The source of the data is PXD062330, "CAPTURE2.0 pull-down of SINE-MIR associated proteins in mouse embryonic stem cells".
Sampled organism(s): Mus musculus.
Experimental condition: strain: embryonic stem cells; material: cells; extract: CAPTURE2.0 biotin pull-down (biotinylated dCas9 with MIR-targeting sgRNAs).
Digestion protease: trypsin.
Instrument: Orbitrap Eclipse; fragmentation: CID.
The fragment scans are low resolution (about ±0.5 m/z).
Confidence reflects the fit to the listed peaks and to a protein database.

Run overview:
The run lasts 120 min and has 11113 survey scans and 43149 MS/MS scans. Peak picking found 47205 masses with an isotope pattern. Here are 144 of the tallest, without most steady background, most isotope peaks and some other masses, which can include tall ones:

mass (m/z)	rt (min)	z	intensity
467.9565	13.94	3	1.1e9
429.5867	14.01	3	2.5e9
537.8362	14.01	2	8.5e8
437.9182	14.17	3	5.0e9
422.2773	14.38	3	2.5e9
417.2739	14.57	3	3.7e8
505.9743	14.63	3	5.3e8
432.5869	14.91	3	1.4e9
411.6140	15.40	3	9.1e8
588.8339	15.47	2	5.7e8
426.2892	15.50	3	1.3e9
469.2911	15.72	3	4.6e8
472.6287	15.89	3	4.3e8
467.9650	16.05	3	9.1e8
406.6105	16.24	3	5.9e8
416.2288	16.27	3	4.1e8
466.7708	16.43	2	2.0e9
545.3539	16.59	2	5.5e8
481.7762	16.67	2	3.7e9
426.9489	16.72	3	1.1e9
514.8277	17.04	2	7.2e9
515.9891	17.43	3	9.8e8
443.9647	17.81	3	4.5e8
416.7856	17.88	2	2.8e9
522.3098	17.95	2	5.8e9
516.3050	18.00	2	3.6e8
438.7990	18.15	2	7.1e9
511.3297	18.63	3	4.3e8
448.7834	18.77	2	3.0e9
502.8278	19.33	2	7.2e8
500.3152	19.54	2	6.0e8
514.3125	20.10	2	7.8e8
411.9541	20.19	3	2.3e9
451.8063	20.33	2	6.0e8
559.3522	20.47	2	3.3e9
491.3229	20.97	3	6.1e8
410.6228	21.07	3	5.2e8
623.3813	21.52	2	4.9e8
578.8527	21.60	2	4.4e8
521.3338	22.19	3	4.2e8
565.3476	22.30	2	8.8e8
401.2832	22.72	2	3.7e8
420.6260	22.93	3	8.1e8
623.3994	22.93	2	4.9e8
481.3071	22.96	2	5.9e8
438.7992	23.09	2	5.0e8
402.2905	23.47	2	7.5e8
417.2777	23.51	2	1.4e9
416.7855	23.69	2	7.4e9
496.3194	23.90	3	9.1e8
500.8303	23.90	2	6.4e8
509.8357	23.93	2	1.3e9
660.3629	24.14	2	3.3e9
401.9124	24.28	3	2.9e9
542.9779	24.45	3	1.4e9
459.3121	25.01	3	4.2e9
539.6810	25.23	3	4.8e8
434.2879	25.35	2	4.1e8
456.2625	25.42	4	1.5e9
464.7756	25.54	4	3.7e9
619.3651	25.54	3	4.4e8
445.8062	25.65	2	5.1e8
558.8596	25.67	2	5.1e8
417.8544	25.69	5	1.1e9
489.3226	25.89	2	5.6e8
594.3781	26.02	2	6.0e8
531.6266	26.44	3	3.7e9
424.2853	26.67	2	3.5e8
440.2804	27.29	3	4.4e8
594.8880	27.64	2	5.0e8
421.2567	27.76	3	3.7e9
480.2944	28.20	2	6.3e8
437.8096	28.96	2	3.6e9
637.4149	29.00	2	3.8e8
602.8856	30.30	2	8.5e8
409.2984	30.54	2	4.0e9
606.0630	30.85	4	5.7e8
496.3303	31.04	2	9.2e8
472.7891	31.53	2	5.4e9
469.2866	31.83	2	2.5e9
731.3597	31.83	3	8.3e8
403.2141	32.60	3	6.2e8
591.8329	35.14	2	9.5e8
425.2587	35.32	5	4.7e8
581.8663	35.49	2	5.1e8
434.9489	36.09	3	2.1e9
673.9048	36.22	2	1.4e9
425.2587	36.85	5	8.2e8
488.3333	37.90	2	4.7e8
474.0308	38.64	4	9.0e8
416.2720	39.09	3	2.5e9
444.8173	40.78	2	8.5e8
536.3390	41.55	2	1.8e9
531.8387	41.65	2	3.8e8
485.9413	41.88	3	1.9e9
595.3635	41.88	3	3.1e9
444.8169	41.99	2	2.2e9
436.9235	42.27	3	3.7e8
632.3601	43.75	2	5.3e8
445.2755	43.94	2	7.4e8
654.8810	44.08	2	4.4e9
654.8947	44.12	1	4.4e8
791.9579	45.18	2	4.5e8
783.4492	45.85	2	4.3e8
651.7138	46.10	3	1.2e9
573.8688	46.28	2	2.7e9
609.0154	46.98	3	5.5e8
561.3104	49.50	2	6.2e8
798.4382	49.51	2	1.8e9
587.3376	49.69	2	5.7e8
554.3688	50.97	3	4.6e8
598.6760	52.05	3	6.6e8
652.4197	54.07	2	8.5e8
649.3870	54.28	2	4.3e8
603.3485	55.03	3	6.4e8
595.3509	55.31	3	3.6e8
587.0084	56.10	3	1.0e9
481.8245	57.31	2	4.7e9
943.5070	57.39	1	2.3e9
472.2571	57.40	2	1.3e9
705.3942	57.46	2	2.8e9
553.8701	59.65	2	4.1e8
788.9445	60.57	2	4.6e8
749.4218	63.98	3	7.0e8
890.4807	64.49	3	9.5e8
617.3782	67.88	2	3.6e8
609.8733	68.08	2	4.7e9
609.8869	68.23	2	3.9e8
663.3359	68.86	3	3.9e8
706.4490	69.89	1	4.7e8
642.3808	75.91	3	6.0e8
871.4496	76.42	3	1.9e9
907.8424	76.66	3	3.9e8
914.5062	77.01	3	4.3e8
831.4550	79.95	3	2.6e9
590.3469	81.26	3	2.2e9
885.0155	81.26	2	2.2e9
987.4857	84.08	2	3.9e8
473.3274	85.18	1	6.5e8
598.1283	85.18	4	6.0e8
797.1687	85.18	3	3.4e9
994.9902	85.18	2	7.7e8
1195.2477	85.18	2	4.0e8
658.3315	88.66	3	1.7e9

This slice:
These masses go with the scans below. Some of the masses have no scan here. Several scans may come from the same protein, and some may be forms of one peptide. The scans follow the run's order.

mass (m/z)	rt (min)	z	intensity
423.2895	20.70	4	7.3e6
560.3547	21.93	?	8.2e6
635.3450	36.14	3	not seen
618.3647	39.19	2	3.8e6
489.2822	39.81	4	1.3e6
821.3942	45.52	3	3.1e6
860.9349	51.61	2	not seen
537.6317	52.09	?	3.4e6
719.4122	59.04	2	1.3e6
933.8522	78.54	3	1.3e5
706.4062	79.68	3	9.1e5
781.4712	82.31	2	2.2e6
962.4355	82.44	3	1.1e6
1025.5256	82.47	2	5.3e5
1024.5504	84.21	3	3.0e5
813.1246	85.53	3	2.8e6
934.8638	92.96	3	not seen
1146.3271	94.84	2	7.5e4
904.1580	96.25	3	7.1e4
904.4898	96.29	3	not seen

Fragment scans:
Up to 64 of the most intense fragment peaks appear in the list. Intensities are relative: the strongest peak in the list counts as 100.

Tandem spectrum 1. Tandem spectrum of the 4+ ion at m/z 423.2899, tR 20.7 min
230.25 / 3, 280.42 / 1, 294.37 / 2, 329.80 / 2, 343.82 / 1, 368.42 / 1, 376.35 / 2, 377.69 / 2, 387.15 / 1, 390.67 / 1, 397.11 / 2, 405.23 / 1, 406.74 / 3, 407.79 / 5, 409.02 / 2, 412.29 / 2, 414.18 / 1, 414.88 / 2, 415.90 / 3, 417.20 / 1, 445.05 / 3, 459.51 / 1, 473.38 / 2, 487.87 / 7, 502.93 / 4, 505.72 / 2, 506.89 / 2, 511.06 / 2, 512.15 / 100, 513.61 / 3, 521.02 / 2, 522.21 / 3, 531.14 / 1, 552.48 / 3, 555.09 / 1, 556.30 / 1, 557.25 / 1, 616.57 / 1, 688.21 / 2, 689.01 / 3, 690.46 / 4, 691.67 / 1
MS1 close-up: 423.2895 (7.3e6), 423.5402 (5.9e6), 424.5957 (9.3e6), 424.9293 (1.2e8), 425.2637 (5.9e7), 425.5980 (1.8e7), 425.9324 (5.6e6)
Candidates, best first:
- [+229.1629]-K[+229.1629]VSK[+229.1629]SPK[+229.1629] (90%)
Protein: Histone H1.3 (H1-3, P43277)
Peak annotations: [(473.38, "y2+"), (502.93, "y5++"), (552.48, "y6++")]

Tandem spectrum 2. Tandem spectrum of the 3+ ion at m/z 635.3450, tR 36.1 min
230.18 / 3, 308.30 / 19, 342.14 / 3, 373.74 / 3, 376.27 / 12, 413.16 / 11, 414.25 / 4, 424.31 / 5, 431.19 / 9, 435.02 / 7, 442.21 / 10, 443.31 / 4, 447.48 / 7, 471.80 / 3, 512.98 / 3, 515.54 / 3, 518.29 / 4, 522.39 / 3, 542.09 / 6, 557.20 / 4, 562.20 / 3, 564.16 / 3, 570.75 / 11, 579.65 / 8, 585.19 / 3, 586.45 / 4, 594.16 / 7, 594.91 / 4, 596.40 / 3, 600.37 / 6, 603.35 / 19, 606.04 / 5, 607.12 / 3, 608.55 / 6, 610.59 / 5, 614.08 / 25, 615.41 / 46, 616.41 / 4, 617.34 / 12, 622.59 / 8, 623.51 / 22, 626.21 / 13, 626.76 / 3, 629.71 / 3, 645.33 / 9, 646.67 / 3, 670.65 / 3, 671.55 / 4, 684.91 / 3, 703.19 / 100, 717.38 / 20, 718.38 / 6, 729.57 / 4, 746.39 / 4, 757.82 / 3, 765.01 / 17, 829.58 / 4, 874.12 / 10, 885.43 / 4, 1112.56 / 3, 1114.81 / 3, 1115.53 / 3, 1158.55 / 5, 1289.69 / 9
Candidates, best first:
- [+229.1629]-EVSTAPAGTDMPAAK[+229.1629] (99%)
Protein: Polycomb protein EED (Eed, Q921E6)
Peak annotations: [(376.27, "y1+"), (518.29, "y3+"), (615.41, "y4+"), (308.30, "y4++"), (746.39, "y5+"), (373.74, "y5++"), (431.19, "y6++"), (717.38, "b5+"), (885.43, "b7+"), (471.80, "b8++"), (522.39, "b9++"), (1158.55, "b10+"), (579.65, "b10++"), (1289.69, "b11+"), (645.33, "b11++"), (765.01, "b14++"), (570.75, "b10-H2O++"), (684.91, "b12-H2O++"), (616.41, "y4+ iso1"), (718.38, "b5+ iso1")]

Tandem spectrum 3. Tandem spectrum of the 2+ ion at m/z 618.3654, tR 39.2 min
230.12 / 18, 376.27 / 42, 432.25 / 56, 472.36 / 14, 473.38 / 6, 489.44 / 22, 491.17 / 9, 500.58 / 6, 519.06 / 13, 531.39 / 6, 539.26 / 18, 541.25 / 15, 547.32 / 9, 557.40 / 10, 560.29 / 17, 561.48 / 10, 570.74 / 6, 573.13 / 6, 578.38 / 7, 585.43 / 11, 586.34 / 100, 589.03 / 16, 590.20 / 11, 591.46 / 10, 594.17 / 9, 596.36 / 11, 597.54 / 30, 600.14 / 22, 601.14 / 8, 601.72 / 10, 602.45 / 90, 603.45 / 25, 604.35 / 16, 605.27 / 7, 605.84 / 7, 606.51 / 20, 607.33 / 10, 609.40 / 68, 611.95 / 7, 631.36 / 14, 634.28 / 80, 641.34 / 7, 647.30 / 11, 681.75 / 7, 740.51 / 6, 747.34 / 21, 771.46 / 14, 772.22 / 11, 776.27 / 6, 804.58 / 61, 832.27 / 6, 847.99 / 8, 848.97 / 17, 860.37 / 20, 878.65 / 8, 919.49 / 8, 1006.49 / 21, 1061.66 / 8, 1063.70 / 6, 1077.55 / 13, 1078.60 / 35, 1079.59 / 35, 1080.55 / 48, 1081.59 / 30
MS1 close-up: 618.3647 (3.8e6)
Candidates, best first:
- [+229.1629]-SDSDLLK[+229.1629] (99%)
Protein: SWI/SNF-related matrix-associated actin-dependent regulator of chromatin subfamily A containing DEAD/H box 1 (Smarcad1, Q04692)
Peak annotations: [(376.27, "y1+"), (489.44, "y2+"), (602.45, "y3+"), (804.58, "y5+"), (919.49, "y6+"), (432.25, "b2+"), (634.28, "b4+"), (747.34, "b5+"), (860.37, "b6+"), (472.36, "y2-NH3+"), (585.43, "y3-NH3+"), (491.17, "a3+"), (609.40, "precursor-H2O++"), (473.38, "y2-NH3+ iso1"), (603.45, "y3+ iso1")]

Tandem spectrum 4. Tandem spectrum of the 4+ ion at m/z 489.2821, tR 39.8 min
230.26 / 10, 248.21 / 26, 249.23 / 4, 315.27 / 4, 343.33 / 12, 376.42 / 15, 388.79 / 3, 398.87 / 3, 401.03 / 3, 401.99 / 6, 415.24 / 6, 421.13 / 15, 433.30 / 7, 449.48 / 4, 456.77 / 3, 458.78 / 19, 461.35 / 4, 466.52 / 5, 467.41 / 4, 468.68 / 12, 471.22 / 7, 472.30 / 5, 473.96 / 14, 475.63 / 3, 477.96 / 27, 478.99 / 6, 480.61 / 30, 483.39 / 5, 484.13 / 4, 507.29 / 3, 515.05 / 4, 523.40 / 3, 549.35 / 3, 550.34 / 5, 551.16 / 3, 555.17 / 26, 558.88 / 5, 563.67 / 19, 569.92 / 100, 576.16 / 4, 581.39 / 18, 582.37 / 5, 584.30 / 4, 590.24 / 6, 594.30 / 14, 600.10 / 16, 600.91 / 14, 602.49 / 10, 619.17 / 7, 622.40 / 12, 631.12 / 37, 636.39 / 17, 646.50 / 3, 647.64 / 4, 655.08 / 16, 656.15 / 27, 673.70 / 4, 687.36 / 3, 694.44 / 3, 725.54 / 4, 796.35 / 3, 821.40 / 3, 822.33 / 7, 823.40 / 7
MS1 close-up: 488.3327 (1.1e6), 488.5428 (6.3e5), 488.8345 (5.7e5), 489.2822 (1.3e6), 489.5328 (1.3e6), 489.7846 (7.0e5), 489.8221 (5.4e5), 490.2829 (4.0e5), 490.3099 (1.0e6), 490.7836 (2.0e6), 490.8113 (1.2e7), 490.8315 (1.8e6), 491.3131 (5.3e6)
Candidates, best first: not identified

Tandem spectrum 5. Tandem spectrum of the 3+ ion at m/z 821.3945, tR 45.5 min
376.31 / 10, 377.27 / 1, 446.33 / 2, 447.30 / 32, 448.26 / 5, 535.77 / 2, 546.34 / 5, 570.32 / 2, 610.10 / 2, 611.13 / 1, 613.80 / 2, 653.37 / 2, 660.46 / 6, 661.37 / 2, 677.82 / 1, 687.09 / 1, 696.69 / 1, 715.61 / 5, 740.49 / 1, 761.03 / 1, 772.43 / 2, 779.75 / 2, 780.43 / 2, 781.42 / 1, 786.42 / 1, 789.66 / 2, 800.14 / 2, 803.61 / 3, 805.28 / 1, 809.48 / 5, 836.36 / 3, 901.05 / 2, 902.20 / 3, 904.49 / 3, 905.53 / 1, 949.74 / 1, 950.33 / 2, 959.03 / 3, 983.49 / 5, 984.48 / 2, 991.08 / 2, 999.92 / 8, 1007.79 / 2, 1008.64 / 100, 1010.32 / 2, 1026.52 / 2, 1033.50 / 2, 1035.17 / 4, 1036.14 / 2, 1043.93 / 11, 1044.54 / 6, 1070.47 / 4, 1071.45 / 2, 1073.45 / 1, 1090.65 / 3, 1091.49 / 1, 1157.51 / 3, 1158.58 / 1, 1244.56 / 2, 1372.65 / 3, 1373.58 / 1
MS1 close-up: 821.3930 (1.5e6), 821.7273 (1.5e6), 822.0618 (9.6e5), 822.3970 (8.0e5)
Candidates, best first:
- [+229.1629]-FQDSEFSSSQGEDENVAK[+229.1629] (99%)
Protein: Soluble lamin-associated protein of 75 kDa (Fam169a, Q5XG69)
Peak annotations: [(376.31, "y1+"), (447.30, "y2+"), (546.34, "y3+"), (660.46, "y4+"), (904.49, "y6+"), (1090.65, "y8+"), (610.10, "y9++"), (836.36, "b5+"), (983.49, "b6+"), (1070.47, "b7+"), (1157.51, "b8+"), (1244.56, "b9+"), (1372.65, "b10+"), (779.75, "b12++"), (959.03, "b15++"), (1008.64, "b16++"), (613.80, "b9-H2O++"), (1043.93, "b17++ or y17++"), (448.26, "y2+ iso1"), (661.37, "y4+ iso1"), (905.53, "y6+ iso1"), (984.48, "b6+ iso1"), (1071.45, "b7+ iso1"), (1091.49, "y8+ iso1"), (1158.58, "b8+ iso1"), (1373.58, "b10+ iso1")]

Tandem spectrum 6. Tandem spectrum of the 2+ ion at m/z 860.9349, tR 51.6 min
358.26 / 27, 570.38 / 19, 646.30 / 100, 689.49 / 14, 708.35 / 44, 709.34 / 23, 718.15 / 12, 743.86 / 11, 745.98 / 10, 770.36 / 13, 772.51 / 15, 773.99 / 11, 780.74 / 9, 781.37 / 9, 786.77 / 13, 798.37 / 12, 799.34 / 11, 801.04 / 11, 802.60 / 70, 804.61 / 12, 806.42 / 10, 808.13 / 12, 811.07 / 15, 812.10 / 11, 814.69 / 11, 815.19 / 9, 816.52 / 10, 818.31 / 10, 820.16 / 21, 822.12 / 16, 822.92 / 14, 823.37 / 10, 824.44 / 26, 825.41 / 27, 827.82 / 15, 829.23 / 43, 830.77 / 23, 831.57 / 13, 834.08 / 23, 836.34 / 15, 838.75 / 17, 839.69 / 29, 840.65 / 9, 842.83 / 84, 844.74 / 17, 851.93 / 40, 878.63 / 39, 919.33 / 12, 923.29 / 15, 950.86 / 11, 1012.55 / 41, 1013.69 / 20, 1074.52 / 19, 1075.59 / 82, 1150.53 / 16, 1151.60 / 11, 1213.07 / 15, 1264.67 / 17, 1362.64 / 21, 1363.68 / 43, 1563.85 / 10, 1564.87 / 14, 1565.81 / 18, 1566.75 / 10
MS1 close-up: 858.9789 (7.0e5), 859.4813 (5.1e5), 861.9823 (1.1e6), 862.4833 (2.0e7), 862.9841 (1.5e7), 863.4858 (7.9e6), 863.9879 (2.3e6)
Candidates, best first:
- [+229.1629]-QVTMLTGN[+0.9840]GGGWNR (55%)
Protein: SWI/SNF-related matrix-associated actin-dependent regulator of chromatin subfamily A containing DEAD/H box 1 (Smarcad1, Q04692), if the peptide is right
Peak annotations: [(646.30, "y6+"), (818.31, "y8+"), (919.33, "y9+"), (1264.67, "y12+"), (1363.68, "y13+"), (358.26, "b1+"), (689.49, "b4+"), (802.60, "b5+"), (1075.59, "b8+"), (851.93, "precursor-H2O++")]

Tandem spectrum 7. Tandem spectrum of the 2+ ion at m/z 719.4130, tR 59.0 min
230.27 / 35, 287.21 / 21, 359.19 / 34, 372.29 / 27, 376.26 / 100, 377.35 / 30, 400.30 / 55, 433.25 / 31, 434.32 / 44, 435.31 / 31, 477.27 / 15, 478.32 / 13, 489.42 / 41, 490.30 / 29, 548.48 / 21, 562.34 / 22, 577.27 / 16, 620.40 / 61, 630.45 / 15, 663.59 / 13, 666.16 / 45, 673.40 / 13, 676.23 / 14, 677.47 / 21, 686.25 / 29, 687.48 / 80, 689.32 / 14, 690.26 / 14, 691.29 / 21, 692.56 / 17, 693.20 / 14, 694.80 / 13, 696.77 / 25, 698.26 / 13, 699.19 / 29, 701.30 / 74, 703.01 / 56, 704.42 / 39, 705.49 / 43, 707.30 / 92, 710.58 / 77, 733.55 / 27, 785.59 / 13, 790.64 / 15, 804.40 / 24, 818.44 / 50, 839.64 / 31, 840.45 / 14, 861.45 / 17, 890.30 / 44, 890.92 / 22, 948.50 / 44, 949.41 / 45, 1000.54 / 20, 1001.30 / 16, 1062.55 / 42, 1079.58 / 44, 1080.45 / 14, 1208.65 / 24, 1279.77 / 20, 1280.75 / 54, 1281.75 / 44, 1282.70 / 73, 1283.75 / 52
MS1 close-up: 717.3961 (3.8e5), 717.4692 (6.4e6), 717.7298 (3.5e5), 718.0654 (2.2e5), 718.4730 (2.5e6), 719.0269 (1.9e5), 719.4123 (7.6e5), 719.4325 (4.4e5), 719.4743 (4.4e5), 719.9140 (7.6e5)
Candidates, best first:
- [+229.1629]-EMSQLMLK[+229.1629] (99%)
Protein: SWI/SNF-related matrix-associated actin-dependent regulator of chromatin subfamily A containing DEAD/H box 1 (Smarcad1, Q04692)
Peak annotations: [(376.26, "y1+"), (489.42, "y2+"), (620.40, "y3+"), (733.55, "y4+"), (861.45, "y5+"), (948.50, "y6+"), (1079.58, "y7+"), (359.19, "b1+"), (577.27, "b3+"), (818.44, "b5+"), (949.41, "b6+"), (1062.55, "b7+"), (710.58, "precursor-H2O++"), (377.35, "y1+ iso1"), (1080.45, "y7+ iso1")]

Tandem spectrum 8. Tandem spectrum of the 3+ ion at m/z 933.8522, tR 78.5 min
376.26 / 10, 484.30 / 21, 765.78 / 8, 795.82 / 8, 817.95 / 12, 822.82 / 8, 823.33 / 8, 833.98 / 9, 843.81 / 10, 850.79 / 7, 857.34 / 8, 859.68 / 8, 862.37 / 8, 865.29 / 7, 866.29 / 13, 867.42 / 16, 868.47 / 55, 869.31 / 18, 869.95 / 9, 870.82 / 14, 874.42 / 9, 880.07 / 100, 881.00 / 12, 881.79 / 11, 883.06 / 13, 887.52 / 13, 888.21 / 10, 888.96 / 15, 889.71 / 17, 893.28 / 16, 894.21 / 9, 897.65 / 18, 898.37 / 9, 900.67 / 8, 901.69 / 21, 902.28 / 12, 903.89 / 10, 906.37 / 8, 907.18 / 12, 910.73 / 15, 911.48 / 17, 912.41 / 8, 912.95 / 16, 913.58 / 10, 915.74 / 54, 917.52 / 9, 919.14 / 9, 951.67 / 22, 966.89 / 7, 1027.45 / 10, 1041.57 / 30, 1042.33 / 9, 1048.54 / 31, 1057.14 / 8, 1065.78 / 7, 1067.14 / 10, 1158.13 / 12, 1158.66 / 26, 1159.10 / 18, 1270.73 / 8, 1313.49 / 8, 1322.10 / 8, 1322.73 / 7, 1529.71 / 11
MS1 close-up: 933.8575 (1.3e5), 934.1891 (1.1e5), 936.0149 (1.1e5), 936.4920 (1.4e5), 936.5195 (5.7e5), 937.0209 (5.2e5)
Candidates, best first:
- [+229.1629]-TINEILK[+229.1629]PYIDPEESDPVIR (90%)
Protein: Box C/D snoRNA protein 1 (Znhit6, Q3UFB2)
Peak annotations: [(484.30, "y4+"), (1041.57, "y9+"), (1529.71, "y13+"), (1057.14, "y16++"), (913.58, "b6+"), (1270.73, "b7+"), (822.82, "b10++"), (880.07, "b11++"), (1158.66, "b16++"), (1313.49, "b19++")]

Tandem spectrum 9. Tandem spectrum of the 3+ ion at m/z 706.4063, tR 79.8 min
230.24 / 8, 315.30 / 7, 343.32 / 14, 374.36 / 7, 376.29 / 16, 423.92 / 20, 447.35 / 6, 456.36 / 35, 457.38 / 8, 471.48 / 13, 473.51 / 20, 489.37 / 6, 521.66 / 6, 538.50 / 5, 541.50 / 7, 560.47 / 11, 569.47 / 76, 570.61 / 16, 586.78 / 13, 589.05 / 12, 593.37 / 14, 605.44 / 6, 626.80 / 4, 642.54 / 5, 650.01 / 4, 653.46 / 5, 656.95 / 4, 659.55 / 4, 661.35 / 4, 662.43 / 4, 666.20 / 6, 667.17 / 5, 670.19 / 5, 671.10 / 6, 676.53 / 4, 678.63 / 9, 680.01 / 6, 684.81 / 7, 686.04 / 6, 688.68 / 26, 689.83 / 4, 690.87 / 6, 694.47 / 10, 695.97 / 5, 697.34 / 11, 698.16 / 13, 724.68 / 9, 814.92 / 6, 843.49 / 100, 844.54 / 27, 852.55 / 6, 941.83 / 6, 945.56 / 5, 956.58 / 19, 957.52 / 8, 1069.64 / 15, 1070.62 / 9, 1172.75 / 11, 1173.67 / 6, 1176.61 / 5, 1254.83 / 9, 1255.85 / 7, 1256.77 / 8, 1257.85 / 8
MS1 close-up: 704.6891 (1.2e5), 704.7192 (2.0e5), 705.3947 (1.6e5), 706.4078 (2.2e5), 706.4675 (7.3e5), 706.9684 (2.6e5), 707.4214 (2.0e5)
Candidates, best first:
- [+229.1629]-GPHLIVVPASTIDNWLR (90%)
Protein: SWI/SNF-related matrix-associated actin-dependent regulator of chromatin subfamily A containing DEAD/H box 1 (Smarcad1, Q04692)
Peak annotations: [(538.50, "y9++"), (1172.75, "y10+"), (586.78, "y10++"), (374.36, "b5++"), (423.92, "b6++"), (945.56, "b7+"), (473.51, "b7++"), (456.36, "y3-H2O+"), (457.38, "y3-H2O+ iso1"), (1173.67, "y10+ iso1")]

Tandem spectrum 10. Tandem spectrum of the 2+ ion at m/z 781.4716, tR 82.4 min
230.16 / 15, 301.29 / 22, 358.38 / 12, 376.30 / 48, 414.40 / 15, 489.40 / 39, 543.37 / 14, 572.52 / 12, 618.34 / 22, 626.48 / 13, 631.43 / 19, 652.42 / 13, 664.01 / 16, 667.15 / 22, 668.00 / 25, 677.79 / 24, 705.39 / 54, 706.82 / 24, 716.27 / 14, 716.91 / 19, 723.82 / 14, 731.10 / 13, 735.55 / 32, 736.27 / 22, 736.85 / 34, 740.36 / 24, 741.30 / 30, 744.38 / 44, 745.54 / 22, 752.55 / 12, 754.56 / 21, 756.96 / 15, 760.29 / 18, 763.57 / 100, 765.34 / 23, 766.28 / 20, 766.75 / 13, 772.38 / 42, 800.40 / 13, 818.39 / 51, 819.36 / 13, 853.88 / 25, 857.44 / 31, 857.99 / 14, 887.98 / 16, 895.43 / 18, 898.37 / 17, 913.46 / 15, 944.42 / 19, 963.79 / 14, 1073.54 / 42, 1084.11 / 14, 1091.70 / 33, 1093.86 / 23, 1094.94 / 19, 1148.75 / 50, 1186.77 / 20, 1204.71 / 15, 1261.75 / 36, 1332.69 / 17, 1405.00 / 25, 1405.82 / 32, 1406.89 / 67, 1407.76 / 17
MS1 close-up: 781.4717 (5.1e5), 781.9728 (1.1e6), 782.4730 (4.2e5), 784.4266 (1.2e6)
Candidates, best first:
- [+229.1629]-ALGC[+57.0215]ILSELK[+229.1629] (99%)
Protein: SWI/SNF-related matrix-associated actin-dependent regulator of chromatin subfamily A containing DEAD/H box 1 (Smarcad1, Q04692)
Peak annotations: [(376.30, "y1+"), (489.40, "y2+"), (618.34, "y3+"), (705.39, "y4+"), (818.39, "y5+"), (1091.70, "y7+"), (1148.75, "y8+"), (1261.75, "y9+"), (301.29, "b1+"), (414.40, "b2+"), (744.38, "b5+"), (857.44, "b6+"), (944.42, "b7+"), (1073.54, "b8+"), (1186.77, "b9+"), (631.43, "b4+ or y9++"), (772.38, "precursor-H2O++"), (745.54, "b5+ iso1"), (819.36, "y5+ iso1")]

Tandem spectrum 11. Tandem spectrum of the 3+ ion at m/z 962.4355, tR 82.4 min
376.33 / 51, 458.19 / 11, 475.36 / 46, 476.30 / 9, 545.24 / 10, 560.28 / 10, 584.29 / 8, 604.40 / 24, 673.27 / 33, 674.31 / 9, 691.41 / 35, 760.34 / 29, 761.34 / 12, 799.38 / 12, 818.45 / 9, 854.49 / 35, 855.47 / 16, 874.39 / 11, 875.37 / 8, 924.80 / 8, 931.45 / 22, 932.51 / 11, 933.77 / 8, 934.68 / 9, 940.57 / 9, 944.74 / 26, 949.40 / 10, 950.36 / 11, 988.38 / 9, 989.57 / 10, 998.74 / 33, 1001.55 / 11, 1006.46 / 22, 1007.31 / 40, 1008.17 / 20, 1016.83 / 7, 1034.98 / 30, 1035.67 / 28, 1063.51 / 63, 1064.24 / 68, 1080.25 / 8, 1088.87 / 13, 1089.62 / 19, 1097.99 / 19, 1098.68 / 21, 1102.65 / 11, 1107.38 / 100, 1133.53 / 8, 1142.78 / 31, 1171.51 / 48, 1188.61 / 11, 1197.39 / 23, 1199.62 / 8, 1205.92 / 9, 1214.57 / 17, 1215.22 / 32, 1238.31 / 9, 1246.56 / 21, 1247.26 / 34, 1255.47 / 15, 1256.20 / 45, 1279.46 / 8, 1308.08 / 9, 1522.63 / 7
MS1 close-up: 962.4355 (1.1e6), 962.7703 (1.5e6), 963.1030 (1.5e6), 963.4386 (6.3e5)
Candidates, best first:
- [+42.0106]-AASGESGASGGGGSTEEAFMTFYSEVK[+229.1629] (99%)
Protein: DnaJ homolog subfamily C member 8 (Dnajc8, Q6NZB0)
Peak annotations: [(376.33, "y1+"), (475.36, "y2+"), (604.40, "y3+"), (691.41, "y4+"), (854.49, "y5+"), (1001.55, "y6+"), (1102.65, "y7+"), (949.40, "y14++"), (1006.46, "y16++"), (1034.98, "y17++"), (1063.51, "y18++"), (1107.38, "y19++"), (1142.78, "y20++"), (1171.51, "y21++"), (1214.57, "y22++"), (1279.46, "y23++"), (1308.08, "y24++"), (458.19, "b5+"), (545.24, "b6+"), (673.27, "b8+"), (760.34, "b9+"), (874.39, "b11+"), (931.45, "b12+"), (988.38, "b13+"), (1016.83, "b22++"), (1255.47, "b26++"), (940.57, "y14-H2O++"), (1133.53, "y20-H2O++"), (584.29, "b7-H2O+"), (799.38, "b10-H2O+"), (1246.56, "b26-H2O++"), (1097.99, "b23++ or y19-H2O++"), (476.30, "y2+ iso1"), (674.31, "b8+ iso1"), (761.34, "b9+ iso1"), (855.47, "y5+ iso1"), (875.37, "b11+ iso1"), (932.51, "b12+ iso1")]

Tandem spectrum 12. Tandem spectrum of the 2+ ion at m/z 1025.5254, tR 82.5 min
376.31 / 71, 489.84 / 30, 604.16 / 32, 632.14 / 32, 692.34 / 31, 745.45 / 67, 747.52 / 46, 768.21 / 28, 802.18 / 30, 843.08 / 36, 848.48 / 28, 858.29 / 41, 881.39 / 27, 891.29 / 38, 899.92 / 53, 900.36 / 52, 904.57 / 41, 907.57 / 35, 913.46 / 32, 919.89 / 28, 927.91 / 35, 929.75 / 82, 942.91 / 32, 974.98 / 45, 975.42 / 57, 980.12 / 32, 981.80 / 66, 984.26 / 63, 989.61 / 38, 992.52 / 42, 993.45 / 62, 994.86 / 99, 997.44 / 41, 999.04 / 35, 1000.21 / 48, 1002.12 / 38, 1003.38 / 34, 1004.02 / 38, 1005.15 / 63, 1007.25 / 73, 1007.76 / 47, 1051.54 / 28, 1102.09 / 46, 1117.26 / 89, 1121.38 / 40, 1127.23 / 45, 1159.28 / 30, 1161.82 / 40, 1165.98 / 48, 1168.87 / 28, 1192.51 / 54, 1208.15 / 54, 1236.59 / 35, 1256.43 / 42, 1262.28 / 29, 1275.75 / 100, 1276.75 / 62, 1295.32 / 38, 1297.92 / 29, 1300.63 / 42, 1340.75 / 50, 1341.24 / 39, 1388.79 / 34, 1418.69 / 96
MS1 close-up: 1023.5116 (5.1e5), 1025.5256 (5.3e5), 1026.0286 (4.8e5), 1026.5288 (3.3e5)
Candidates, best first:
- [+229.1629]-DSSILIAVC[+57.0215]DDASIWR (90%)
Protein: Polycomb protein EED (Eed, Q921E6)
Peak annotations: [(747.52, "y6+"), (1121.38, "y9+"), (1192.51, "y10+"), (1418.69, "y12+"), (745.45, "b5+")]

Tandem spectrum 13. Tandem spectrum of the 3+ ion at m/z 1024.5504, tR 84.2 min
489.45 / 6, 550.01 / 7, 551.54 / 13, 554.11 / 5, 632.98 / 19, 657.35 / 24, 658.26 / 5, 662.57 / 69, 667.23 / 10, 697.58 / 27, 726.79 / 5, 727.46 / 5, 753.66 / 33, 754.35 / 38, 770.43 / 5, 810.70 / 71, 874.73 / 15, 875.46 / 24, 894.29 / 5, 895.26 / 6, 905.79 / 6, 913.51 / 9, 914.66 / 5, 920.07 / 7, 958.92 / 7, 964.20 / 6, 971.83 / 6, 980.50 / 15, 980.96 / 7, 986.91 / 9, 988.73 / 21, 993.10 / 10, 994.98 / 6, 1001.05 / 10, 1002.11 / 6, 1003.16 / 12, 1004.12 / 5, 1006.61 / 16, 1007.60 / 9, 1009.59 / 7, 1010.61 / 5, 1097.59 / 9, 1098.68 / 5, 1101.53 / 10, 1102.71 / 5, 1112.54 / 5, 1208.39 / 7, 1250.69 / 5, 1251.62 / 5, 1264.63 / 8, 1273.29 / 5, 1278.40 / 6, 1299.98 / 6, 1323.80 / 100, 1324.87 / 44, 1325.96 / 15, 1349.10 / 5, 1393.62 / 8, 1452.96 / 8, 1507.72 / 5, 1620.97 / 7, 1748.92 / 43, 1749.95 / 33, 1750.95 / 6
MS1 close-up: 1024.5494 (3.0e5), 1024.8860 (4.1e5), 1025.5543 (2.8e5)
Candidates, best first:
- [+229.1629]-ETEDVNLAYEILEPEPTEIPALK[+229.1629] (90%)
Protein: General transcription factor IIE subunit 1 (Gtf2e1, Q9D0D5)
Peak annotations: [(489.45, "y2+"), (657.35, "y4+"), (770.43, "y5+"), (1097.59, "y8+"), (1323.80, "y10+"), (662.57, "y10++"), (1452.96, "y11+"), (726.79, "y11++"), (1101.53, "b8+"), (551.54, "b8++"), (1264.63, "b9+"), (632.98, "b9++"), (1393.62, "b10+"), (697.58, "b10++"), (754.35, "b11++"), (810.70, "b12++"), (1748.92, "b13+"), (874.73, "b13++"), (1208.39, "b19++"), (658.26, "y4+ iso1"), (1098.68, "y8+ iso1"), (1102.71, "b8+ iso1"), (1324.87, "y10+ iso1"), (1749.95, "b13+ iso1")]

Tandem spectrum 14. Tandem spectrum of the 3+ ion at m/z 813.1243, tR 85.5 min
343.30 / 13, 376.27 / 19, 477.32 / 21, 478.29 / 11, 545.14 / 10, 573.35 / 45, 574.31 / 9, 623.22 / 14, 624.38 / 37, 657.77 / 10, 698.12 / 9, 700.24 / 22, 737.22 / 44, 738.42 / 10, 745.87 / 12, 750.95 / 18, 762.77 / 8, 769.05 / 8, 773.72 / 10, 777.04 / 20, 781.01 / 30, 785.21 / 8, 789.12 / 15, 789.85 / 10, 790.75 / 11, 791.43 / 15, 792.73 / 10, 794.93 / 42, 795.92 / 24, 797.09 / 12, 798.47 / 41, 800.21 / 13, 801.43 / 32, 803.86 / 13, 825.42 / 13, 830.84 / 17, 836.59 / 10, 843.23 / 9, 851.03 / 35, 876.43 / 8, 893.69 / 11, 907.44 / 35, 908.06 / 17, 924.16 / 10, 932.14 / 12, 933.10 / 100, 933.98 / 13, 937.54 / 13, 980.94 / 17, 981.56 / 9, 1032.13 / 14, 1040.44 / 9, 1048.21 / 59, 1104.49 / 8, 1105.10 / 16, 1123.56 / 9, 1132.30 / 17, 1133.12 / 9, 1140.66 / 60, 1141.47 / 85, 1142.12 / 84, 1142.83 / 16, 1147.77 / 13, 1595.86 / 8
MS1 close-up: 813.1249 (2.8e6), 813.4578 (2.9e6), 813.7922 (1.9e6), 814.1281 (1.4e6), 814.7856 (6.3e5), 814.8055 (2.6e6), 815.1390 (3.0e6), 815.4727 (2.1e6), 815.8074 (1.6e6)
Candidates, best first:
- [+229.1629]-ITELRPFNNWEALFTK[+229.1629] (99%)
Protein: SWI/SNF-related matrix-associated actin-dependent regulator of chromatin subfamily A containing DEAD/H box 1 (Smarcad1, Q04692)
Peak annotations: [(376.27, "y1+"), (477.32, "y2+"), (624.38, "y3+"), (937.54, "y6+"), (1123.56, "y7+"), (1595.86, "y11+"), (798.47, "y11++"), (876.43, "y12++"), (933.10, "y13++"), (1048.21, "y15++"), (343.30, "b1+"), (573.35, "b3+"), (657.77, "b9++"), (750.95, "b10++"), (851.03, "b12++"), (907.44, "b13++"), (980.94, "b14++"), (791.43, "y5-NH3+"), (924.16, "y13-H2O++"), (825.42, "b5-NH3+"), (574.31, "b3+ iso1")]

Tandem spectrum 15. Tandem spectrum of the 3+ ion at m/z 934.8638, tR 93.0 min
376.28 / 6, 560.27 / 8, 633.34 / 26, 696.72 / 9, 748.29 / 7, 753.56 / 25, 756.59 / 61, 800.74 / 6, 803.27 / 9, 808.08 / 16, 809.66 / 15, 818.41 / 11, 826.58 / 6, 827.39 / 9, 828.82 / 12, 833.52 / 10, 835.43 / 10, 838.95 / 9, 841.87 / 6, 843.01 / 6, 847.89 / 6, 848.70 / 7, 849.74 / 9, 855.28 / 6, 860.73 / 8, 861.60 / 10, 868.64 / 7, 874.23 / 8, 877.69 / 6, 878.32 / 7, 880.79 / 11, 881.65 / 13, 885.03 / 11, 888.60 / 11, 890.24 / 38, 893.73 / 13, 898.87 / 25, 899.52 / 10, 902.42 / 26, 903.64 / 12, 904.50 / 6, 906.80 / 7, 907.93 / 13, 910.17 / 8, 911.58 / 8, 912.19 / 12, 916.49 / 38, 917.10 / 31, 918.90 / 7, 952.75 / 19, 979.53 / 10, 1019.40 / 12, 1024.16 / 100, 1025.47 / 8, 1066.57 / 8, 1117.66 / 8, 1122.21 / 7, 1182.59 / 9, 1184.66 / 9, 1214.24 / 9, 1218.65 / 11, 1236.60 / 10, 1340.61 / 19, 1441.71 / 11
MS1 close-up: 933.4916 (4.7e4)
Candidates, best first:
- [+229.1629]-IGEGVFGEVFQIINDQAPVALK[+229.1629] (90%)
Protein: Serine/threonine-protein kinase haspin (Haspin, Q9Z0R0)
Peak annotations: [(376.28, "y1+"), (560.27, "y3+"), (756.59, "y5+"), (827.39, "y6+"), (1184.66, "y9+"), (1117.66, "b9+"), (753.56, "b12++"), (1024.16, "b17++"), (1122.21, "b19++"), (1214.24, "b21++"), (979.53, "b16-H2O++"), (1236.60, "a10+")]

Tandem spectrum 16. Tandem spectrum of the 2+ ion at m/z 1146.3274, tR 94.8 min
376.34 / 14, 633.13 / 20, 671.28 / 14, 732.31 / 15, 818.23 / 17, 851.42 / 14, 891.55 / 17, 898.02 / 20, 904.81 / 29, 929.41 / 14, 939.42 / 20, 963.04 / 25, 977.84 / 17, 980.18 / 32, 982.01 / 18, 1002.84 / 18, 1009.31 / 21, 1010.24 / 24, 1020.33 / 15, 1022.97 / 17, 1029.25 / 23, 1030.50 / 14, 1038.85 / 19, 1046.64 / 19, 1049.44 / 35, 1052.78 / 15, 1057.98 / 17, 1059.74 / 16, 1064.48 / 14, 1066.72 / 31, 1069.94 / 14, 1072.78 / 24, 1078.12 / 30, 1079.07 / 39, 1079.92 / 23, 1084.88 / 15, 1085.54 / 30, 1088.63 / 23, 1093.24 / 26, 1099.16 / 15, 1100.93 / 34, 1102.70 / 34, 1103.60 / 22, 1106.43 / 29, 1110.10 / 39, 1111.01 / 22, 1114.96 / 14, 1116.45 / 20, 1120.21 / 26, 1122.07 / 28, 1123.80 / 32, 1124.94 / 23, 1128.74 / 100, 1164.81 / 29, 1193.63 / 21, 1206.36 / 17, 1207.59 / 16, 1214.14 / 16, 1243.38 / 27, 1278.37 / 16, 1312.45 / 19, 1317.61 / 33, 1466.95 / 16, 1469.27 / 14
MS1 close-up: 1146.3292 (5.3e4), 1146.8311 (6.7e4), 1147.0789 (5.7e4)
Candidates, best first: unassigned

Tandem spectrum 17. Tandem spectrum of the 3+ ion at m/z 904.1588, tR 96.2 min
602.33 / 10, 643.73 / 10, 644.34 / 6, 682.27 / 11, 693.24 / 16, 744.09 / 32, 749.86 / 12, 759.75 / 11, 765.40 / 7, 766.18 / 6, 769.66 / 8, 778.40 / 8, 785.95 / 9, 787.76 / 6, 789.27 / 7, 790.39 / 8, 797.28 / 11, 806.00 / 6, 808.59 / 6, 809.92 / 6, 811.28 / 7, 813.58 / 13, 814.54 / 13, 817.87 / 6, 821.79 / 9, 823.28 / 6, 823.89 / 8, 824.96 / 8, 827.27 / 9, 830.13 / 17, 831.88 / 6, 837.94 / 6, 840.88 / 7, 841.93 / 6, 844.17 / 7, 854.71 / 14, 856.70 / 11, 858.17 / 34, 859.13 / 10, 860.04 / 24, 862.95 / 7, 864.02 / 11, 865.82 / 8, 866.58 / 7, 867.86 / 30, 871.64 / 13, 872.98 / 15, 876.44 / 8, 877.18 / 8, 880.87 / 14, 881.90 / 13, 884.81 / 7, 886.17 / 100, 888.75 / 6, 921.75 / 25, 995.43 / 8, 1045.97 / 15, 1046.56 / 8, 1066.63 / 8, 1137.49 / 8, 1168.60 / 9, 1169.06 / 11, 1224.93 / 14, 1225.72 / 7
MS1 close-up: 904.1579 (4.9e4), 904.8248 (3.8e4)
Candidates, best first:
- [+229.1629]-GVFVVGAVEQAVTSAAETYQVLSR (90%)
Protein: Kinesin-like protein KIF15 (Kif15, Q6P9L6)
Peak annotations: [(602.33, "y5+"), (765.40, "y6+"), (995.43, "y8+"), (1066.63, "y9+"), (1137.49, "y10+"), (877.18, "y16++"), (744.09, "b13++"), (858.17, "b16++"), (1168.60, "b21++")]

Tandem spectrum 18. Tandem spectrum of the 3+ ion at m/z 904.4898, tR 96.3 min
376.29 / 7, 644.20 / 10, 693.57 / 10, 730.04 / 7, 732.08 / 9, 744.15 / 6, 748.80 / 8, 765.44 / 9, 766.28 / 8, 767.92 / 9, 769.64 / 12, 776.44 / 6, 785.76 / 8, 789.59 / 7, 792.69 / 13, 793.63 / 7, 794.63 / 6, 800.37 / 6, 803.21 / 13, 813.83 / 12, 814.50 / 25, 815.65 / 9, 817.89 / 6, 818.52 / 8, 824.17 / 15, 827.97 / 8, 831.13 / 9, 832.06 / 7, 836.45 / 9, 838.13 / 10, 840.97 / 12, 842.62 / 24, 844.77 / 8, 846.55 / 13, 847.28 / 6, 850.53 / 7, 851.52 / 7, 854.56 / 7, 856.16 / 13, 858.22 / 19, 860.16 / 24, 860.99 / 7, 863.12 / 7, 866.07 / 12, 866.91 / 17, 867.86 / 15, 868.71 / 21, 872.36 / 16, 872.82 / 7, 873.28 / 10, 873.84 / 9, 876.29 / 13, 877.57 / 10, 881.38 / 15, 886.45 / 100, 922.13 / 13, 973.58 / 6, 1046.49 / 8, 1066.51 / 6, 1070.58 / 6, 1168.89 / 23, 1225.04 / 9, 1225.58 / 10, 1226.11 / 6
Candidates, best first:
- [+229.1629]-GVFVVGAVEQAVTSAAETYQVLSR selected as M+1 (60%)
- [+229.1629]-EVADVLFDGYNVHYGARSIK[+229.1629] (5%)
Different peptides fit this precursor.
Protein: Kinesin-like protein KIF15 (Kif15, Q6P9L6), if the peptide is right
Peak annotations for the first candidate: [(765.44, "y6+"), (1066.51, "y9+"), (693.57, "b12++"), (744.15, "b13++"), (973.58, "b18++"), (1168.89, "b21++"), (1225.58, "b22++")]

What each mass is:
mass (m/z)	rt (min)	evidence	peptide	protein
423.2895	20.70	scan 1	[+229.1629]-K[+229.1629]VSK[+229.1629]SPK[+229.1629]	H1-3
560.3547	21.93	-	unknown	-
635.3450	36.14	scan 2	[+229.1629]-EVSTAPAGTDMPAAK[+229.1629]	Eed
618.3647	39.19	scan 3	[+229.1629]-SDSDLLK[+229.1629]	Smarcad1
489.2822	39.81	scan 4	unknown	-
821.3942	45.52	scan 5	[+229.1629]-FQDSEFSSSQGEDENVAK[+229.1629]	Fam169a
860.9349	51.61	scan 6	[+229.1629]-QVTMLTGN[+0.9840]GGGWNR (uncertain)	Smarcad1, if the peptide is right
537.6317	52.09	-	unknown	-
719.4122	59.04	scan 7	[+229.1629]-EMSQLMLK[+229.1629]	Smarcad1
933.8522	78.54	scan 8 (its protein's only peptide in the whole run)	[+229.1629]-TINEILK[+229.1629]PYIDPEESDPVIR	Znhit6 (rests on one peptide)
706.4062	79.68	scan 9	[+229.1629]-GPHLIVVPASTIDNWLR	Smarcad1
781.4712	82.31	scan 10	[+229.1629]-ALGC[+57.0215]ILSELK[+229.1629]	Smarcad1
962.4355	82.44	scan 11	[+42.0106]-AASGESGASGGGGSTEEAFMTFYSEVK[+229.1629]	Dnajc8
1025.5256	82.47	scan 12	[+229.1629]-DSSILIAVC[+57.0215]DDASIWR	Eed
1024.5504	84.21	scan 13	[+229.1629]-ETEDVNLAYEILEPEPTEIPALK[+229.1629]	Gtf2e1
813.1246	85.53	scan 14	[+229.1629]-ITELRPFNNWEALFTK[+229.1629]	Smarcad1
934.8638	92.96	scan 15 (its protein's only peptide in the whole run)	[+229.1629]-IGEGVFGEVFQIINDQAPVALK[+229.1629]	Haspin (rests on one peptide)
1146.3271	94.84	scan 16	unknown	-
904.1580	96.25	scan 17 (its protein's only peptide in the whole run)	[+229.1629]-GVFVVGAVEQAVTSAAETYQVLSR	Kif15 (rests on one peptide)
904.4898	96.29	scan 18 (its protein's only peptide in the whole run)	[+229.1629]-GVFVVGAVEQAVTSAAETYQVLSR selected as M+1 (uncertain)	Kif15, if the peptide is right (rests on one peptide)

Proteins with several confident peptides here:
- Scans 2 and 12: 2 peptides of Polycomb protein EED (Eed, Q921E6). These scans cover residues 5-19 and 421-436 of its 441 residues.
- Scans 3, 7, 9, 10 and 14: 5 peptides of SWI/SNF-related matrix-associated actin-dependent regulator of chromatin subfamily A containing DEAD/H box 1 (Smarcad1, Q04692). These scans cover residues 172-178, 410-425, 541-557, 794-801 and 853-862 of its 1021 residues. Scan 6 may belong here too.